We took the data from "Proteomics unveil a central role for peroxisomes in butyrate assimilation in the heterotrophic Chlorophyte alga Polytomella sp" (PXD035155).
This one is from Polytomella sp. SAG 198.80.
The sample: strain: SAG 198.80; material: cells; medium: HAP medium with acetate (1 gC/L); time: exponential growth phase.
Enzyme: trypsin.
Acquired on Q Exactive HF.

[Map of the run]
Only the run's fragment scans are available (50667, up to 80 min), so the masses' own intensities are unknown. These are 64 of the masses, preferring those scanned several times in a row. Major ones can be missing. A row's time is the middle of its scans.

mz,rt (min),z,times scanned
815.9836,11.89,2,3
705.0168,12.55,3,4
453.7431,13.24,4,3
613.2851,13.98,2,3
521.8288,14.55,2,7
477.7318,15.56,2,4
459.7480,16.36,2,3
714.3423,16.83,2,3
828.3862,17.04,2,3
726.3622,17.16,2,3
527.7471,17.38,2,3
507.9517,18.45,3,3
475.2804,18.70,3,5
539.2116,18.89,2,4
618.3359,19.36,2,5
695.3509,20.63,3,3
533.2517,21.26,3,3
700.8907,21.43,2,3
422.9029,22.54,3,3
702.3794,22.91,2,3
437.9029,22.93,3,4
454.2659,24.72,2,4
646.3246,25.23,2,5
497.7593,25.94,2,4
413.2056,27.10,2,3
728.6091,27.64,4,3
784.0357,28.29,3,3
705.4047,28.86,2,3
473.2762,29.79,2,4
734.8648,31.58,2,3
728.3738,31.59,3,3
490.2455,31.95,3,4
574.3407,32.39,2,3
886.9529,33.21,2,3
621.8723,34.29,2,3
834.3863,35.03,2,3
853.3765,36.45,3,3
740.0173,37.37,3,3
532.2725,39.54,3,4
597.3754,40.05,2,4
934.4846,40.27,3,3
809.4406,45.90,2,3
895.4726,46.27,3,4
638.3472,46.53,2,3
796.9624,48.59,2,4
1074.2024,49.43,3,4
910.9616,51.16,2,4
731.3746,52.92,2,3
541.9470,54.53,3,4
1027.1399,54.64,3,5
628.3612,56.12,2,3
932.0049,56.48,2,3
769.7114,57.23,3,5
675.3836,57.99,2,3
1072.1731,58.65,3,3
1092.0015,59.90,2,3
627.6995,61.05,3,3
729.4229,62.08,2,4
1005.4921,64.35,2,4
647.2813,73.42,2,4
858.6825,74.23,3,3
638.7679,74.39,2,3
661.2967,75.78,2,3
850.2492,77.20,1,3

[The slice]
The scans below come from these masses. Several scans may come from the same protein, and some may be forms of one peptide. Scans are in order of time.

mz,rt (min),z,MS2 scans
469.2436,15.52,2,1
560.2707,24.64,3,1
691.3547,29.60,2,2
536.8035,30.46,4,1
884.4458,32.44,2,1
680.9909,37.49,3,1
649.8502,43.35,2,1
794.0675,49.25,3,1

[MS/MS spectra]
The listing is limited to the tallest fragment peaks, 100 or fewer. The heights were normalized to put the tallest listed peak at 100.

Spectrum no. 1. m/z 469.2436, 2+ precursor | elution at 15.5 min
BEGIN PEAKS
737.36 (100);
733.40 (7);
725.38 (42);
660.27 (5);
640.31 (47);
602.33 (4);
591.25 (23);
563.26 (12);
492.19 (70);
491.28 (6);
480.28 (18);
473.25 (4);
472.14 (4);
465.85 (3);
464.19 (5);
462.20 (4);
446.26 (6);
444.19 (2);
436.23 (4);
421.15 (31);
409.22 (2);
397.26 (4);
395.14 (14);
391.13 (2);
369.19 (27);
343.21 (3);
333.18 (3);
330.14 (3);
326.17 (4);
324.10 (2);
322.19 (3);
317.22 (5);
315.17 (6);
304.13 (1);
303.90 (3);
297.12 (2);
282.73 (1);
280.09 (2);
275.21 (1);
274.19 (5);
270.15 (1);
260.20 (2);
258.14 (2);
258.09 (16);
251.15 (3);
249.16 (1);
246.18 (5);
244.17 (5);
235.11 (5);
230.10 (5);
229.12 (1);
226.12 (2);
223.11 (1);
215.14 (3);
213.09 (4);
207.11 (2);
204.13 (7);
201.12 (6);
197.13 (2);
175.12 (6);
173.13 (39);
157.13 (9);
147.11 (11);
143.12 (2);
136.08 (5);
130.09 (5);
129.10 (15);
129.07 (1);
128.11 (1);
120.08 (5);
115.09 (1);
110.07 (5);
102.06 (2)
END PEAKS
Candidate peptides:
- SLPC[Carbamidomethyl]YAVK 0.99
Source protein: diaminopimelate decarboxylase (PPAR00522_LOCUS563, A0A7S0UMD3, Polytomella parva)
Fragment assignments:
- 737.36: y6
- 492.19: internal PC[Carbamidomethyl]YA
- 640.31: y5
- 173.13: a2
- 421.15: internal PC[Carbamidomethyl]Y
- 369.19: y6^2+
- 480.28: y4
- 129.10: y1-H2O
- 395.14: internal C[Carbamidomethyl]YA
- 147.11: y1
- 201.12: b2
- 130.09: y1-NH3
- 136.08: imm(Y)
- 317.22: y3
- 246.18: y2

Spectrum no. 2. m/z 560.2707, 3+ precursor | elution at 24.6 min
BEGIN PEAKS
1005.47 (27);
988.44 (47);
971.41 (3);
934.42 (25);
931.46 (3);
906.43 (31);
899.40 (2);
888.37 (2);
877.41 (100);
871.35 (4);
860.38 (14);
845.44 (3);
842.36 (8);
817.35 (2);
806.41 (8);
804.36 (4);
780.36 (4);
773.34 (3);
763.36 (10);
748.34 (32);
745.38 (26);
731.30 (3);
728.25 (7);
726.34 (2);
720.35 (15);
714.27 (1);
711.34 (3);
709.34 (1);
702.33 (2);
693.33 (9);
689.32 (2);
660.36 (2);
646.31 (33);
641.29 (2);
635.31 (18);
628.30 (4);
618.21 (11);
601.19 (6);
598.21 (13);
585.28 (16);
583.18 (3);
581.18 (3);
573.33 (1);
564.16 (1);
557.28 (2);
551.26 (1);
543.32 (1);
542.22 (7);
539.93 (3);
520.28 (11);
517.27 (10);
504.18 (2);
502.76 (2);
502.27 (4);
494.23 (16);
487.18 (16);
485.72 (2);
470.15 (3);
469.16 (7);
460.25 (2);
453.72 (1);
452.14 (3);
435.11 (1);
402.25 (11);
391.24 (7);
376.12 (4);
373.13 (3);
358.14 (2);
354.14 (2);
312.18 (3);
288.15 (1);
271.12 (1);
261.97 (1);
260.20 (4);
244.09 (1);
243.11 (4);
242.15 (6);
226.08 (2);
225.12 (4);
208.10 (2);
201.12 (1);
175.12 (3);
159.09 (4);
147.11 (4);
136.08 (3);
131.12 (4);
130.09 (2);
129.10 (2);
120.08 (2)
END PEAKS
Candidate peptides:
- MRPAEYWVEDGAVR 0.99
Source protein: diaminopimelate decarboxylase (PPAR00522_LOCUS563, A0A7S0UMD3, Polytomella parva)
Fragment assignments:
- 646.31: y6
- 748.34: b6
- 745.38: y7
- 934.42: b7
- 585.28: b5
- 720.35: a6
- 402.25: y4
- 517.27: y5
- 628.30: y6-H2O
- 159.09: imm(W)
- 931.46: y8
- 175.12: y1
- 136.08: imm(Y)
- 373.13: internal EDGA
- 557.28: a5
- 288.15: b2
- 271.12: b2-NH3
- 244.09: internal DGA

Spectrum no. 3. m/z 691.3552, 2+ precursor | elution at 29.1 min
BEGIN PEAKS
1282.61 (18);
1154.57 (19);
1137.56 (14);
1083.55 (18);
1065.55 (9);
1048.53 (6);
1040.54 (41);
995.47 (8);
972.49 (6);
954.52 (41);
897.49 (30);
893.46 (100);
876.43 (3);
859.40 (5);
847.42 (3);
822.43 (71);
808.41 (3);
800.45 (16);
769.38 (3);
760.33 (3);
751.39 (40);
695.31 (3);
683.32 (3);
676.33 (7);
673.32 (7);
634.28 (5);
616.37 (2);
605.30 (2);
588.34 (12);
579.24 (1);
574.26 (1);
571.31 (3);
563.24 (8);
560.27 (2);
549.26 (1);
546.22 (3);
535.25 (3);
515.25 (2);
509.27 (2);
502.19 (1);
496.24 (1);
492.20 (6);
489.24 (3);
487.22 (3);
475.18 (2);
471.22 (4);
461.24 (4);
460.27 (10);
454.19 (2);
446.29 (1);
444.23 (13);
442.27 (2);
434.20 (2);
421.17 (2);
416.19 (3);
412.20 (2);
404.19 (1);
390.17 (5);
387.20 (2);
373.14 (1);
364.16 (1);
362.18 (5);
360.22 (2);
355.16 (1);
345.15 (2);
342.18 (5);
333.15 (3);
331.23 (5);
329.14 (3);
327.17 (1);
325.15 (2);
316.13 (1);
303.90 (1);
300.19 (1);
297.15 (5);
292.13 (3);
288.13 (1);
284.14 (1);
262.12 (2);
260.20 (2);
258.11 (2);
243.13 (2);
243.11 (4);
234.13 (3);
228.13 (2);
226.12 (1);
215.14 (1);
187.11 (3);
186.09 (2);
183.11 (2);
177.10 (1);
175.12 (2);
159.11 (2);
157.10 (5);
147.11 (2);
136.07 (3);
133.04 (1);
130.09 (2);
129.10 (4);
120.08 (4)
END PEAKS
Candidate peptides:
- VGANFAAYQEALK 0.99
Source protein: diaminopimelate decarboxylase (PPAR00522_LOCUS563, A0A7S0UMD3, Polytomella parva)
Fragment assignments:
- 893.46: y8
- 822.43: y7
- 1040.54: y9
- 751.39: y6
- 1154.57: y10
- 1282.61: y12
- 1137.56: y10-NH3
- 588.34: y5
- 460.27: y4
- 492.20: internal AYQE
- 342.18: b4
- 390.17: internal GANF
- 331.23: y3
- 157.10: b2
- 461.24: a5
- 243.11: internal GAN
- 120.08: imm(F)
- 471.22: b5-H2O
- 129.10: a2
- 329.14: internal QEA
- 876.43: y8-NH3
- 333.15: internal ANF
- 136.07: imm(Y)
- 571.31: y5-NH3
- 292.13: internal YQ
- 489.24: b5
- 228.13: b3
- 147.11: y1
- 258.11: internal QE
- 421.17: internal YQE
- 434.20: internal AAYQ
- 442.27: y4-H2O
- 260.20: y2
- 186.09: internal AN
- 262.12: internal NF
- 560.27: b6
- 325.15: b4-NH3
- 130.09: y1-NH3
- 404.19: internal ANFA

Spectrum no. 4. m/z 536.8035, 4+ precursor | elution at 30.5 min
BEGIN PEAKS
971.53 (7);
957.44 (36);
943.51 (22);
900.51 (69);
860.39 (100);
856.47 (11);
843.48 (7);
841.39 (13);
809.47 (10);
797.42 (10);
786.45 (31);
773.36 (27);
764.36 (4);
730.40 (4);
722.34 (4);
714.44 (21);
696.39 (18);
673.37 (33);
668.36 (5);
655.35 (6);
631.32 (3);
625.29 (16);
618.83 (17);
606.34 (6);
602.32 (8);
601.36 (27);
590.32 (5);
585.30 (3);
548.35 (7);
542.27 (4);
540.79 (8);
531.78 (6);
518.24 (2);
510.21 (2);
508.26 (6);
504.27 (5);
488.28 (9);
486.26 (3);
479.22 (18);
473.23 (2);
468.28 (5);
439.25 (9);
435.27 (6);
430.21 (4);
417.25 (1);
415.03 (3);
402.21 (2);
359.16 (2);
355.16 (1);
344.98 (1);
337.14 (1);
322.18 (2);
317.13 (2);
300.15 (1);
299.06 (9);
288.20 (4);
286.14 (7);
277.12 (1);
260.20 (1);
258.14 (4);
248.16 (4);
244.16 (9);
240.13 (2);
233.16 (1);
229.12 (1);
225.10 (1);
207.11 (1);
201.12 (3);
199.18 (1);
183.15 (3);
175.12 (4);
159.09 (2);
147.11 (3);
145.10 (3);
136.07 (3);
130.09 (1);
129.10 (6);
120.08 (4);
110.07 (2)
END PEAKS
Candidate peptides:
- KEPLLDLVGVHSHLGSTITK 0.99
Source protein: diaminopimelate decarboxylase (PPAR00522_LOCUS563, A0A7S0UMD3, Polytomella parva)
Fragment assignments:
- 601.36: b11^2+
- 943.51: y9
- 696.39: b6
- 618.83: y12^2+
- 856.47: y8
- 809.47: b7
- 439.25: internal PLLD
- 540.79: y10^2+
- 606.34: y6
- 531.78: y10-H2O^2+
- 129.10: y1-H2O
- 468.28: b4
- 590.32: y11^2+
- 668.36: y13^2+
- 248.16: y2
- 258.14: b2
- 147.11: y1
- 110.07: imm(H)
- 240.13: b2-H2O
- 130.09: y1-NH3

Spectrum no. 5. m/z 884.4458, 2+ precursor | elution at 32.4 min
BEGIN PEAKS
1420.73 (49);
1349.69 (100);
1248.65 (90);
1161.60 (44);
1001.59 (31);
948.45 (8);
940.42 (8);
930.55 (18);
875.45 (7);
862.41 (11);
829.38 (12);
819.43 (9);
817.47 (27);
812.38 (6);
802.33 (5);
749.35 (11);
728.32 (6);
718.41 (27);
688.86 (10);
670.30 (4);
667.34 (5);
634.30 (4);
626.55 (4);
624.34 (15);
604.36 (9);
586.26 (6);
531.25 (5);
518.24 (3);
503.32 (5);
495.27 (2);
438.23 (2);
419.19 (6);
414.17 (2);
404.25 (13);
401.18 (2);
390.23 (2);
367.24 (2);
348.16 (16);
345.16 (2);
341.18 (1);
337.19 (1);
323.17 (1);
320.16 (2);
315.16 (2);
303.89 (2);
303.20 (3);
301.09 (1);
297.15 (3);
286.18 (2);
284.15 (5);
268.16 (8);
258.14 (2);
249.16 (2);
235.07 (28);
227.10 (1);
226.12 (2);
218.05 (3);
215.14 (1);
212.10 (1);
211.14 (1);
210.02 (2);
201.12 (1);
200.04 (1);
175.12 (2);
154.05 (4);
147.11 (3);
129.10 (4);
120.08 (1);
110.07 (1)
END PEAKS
Candidate peptides:
- SM[Oxidation]IATSC[Carbamidomethyl]ALVNTVTGVK 0.99
Source protein: diaminopimelate decarboxylase (PPAR00522_LOCUS563, A0A7S0UMD3, Polytomella parva)
Fragment assignments:
- 1349.69: y13
- 1248.65: y12
- 1420.73: y14
- 1161.60: y11
- 1001.59: y10
- 235.07: b2
- 718.41: y7
- 817.47: y8
- 930.55: y9
- 348.16: b3
- 404.25: y4
- 604.36: y6
- 875.45: p-H2O^2+
- 419.19: b4
- 503.32: y5
- 129.10: y1-H2O
- 303.20: y3
- 147.11: y1
- 297.15: internal VNT-H2O
- 401.18: b4-H2O
- 315.16: internal VNT
- 286.18: y3-NH3
- 345.16: internal C[Carbamidomethyl]AL
- 258.14: internal VTG
- 320.16: a3
- 201.12: internal TV

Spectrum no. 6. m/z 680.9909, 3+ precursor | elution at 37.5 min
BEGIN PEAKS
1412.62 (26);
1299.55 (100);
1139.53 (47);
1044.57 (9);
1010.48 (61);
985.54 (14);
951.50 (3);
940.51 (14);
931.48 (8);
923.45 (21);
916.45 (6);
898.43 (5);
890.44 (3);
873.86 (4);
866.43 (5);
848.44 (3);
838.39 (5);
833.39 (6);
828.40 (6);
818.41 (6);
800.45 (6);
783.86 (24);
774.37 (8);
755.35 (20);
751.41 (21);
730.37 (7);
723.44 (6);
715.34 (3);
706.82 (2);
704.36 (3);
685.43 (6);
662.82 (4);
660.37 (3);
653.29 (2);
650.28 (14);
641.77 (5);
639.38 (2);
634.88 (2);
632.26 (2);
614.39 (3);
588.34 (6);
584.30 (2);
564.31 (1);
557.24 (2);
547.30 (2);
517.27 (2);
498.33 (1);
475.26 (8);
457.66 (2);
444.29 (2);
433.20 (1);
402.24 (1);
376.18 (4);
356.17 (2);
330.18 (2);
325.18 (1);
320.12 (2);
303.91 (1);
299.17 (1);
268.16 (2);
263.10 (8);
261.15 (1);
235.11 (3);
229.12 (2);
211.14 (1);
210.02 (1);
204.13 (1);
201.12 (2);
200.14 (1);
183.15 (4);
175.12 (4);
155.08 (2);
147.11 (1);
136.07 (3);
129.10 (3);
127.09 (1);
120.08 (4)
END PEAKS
Candidate peptides:
- FDIVGPIC[Carbamidomethyl]ESGDYLGKDR 0.99
Source protein: diaminopimelate decarboxylase (PPAR00522_LOCUS563, A0A7S0UMD3, Polytomella parva)
Fragment assignments:
- 1299.55: y11
- 1010.48: y9
- 1139.53: y10
- 1412.62: y12
- 783.86: y14^2+
- 751.41: y6
- 923.45: y8
- 755.35: y13^2+
- 650.28: y11^2+
- 263.10: b2
- 475.26: b4
- 588.34: y5
- 833.39: y15^2+
- 866.43: y7
- 641.77: y11-NH3^2+
- 376.18: b3
- 120.08: imm(F)
- 175.12: y1
- 183.15: internal PI-CO
- 235.11: a2
- 136.07: imm(Y)
- 155.08: internal GP
- 201.12: internal DI-CO
- 706.82: y12^2+
- 229.12: internal DI
- 268.16: internal GPI
- 211.14: internal PI
- 127.09: internal GP-CO

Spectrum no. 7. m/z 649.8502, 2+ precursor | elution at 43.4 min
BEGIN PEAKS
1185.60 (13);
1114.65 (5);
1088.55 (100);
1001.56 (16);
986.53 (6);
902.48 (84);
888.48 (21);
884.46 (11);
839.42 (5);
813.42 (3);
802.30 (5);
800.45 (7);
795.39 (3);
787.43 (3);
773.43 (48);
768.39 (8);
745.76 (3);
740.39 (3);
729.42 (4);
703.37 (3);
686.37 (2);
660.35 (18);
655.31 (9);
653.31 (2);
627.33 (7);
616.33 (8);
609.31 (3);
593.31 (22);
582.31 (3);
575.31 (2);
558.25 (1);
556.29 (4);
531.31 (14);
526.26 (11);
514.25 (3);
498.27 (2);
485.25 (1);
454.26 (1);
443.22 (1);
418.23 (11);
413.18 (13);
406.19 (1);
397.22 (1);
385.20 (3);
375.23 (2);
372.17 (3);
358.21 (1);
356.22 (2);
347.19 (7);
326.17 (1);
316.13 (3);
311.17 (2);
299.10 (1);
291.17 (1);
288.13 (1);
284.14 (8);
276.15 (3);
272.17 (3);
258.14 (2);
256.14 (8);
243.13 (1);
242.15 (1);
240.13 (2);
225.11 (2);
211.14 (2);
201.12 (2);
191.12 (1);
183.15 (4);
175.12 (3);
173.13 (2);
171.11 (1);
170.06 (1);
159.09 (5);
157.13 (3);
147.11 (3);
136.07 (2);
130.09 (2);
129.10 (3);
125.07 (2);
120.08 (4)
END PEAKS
Candidate peptides:
- LPWELELAAEK 0.99
Source protein: diaminopimelate decarboxylase (PPAR00522_LOCUS563, A0A7S0UMD3, Polytomella parva)
Fragment assignments:
- 1088.55: y9
- 902.48: y8
- 773.43: y7
- 593.31: y10^2+
- 660.35: y6
- 531.31: y5
- 413.18: internal PWE
- 1185.60: y10
- 884.46: y8-H2O
- 526.26: b4
- 418.23: y4
- 655.31: internal PWELE
- 284.14: internal PW
- 256.14: internal PW-CO
- 768.39: b6
- 347.19: y3
- 159.09: imm(W)
- 183.15: a2
- 147.11: y1
- 385.20: internal ELAA
- 316.13: internal WE
- 129.10: y1-H2O
- 740.39: a6
- 276.15: y2
- 372.17: internal ELE
- 211.14: b2
- 258.14: y2-H2O
- 130.09: y1-NH3
- 356.22: internal LEL
- 397.22: b3
- 558.25: internal WELE
- 485.25: internal ELEL
- 288.13: internal WE-CO
- 243.13: internal EL

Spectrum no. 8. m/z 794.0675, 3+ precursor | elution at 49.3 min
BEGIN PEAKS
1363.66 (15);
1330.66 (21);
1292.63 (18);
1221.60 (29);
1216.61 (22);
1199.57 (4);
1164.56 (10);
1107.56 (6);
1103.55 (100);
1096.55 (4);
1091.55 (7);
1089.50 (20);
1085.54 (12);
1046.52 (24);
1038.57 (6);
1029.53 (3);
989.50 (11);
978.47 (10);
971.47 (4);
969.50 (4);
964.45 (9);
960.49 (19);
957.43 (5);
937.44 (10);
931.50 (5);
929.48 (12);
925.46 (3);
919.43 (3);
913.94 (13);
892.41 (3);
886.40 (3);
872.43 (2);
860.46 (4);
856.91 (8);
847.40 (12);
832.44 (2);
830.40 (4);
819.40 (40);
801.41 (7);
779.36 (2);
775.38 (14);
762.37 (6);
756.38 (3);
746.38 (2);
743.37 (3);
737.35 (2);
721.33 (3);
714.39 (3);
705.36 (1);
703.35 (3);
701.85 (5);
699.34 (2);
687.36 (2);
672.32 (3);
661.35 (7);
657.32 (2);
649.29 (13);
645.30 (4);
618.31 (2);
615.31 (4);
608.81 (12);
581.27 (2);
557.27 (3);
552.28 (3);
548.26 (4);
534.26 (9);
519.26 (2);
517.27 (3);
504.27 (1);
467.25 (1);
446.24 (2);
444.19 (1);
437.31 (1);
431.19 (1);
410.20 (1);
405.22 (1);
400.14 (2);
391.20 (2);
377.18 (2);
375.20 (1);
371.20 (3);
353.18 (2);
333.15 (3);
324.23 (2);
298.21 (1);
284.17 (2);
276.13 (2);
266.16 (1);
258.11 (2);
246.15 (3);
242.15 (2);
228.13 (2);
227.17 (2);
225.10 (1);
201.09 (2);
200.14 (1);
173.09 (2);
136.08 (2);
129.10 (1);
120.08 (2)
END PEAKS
Candidate peptides:
- AEGFQLQYLNIGGGLGIDYSHK 0.99
Source protein: diaminopimelate decarboxylase (PPAR00522_LOCUS563, A0A7S0UMD3, Polytomella parva)
Fragment assignments:
- 1103.55: y11
- 819.40: y7
- 1046.52: y10
- 1216.61: y12
- 1330.66: y13
- 649.29: y5
- 608.81: y12^2+
- 1085.54: y11-H2O
- 989.50: y9
- 937.44: b8
- 1164.56: b10
- 534.26: y4
- 762.37: y6
- 517.27: internal FQLQ
- 333.15: internal GFQ
- 371.20: y3
- 919.43: b8-H2O
- 552.28: y11^2+
- 136.08: imm(Y)
- 391.20: internal YLN
- 173.09: a2
- 284.17: y2
- 242.15: internal QL
- 201.09: b2
- 258.11: b3
- 120.08: imm(F)
- 228.13: internal LN
- 657.32: y13-NH3^2+
- 276.13: internal FQ
- 129.10: y1-H2O
- 266.16: y2-H2O
- 225.10: internal SH
- 410.20: y7^2+
- 200.14: internal LN-CO

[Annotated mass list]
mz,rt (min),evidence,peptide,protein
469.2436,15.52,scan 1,SLPC[Carbamidomethyl]YAVK,diaminopimelate decarboxylase (A0A7S0UMD3)
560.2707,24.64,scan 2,MRPAEYWVEDGAVR,diaminopimelate decarboxylase (A0A7S0UMD3)
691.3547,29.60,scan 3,VGANFAAYQEALK,diaminopimelate decarboxylase (A0A7S0UMD3)
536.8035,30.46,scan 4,KEPLLDLVGVHSHLGSTITK,diaminopimelate decarboxylase (A0A7S0UMD3)
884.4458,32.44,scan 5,SM[Oxidation]IATSC[Carbamidomethyl]ALVNTVTGVK,diaminopimelate decarboxylase (A0A7S0UMD3)
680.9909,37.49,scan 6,FDIVGPIC[Carbamidomethyl]ESGDYLGKDR,diaminopimelate decarboxylase (A0A7S0UMD3)
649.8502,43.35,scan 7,LPWELELAAEK,diaminopimelate decarboxylase (A0A7S0UMD3)
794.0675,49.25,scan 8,AEGFQLQYLNIGGGLGIDYSHK,diaminopimelate decarboxylase (A0A7S0UMD3)

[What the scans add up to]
- Scans 1, 2, 3, 4, 5, 6, 7 and 8: 8 peptides of diaminopimelate decarboxylase (PPAR00522_LOCUS563, A0A7S0UMD3, Polytomella parva). These scans cover residues 89-101, 105-112, 159-169, 238-257, 277-298, 330-346, 388-405 and 436-449 of its 469 residues.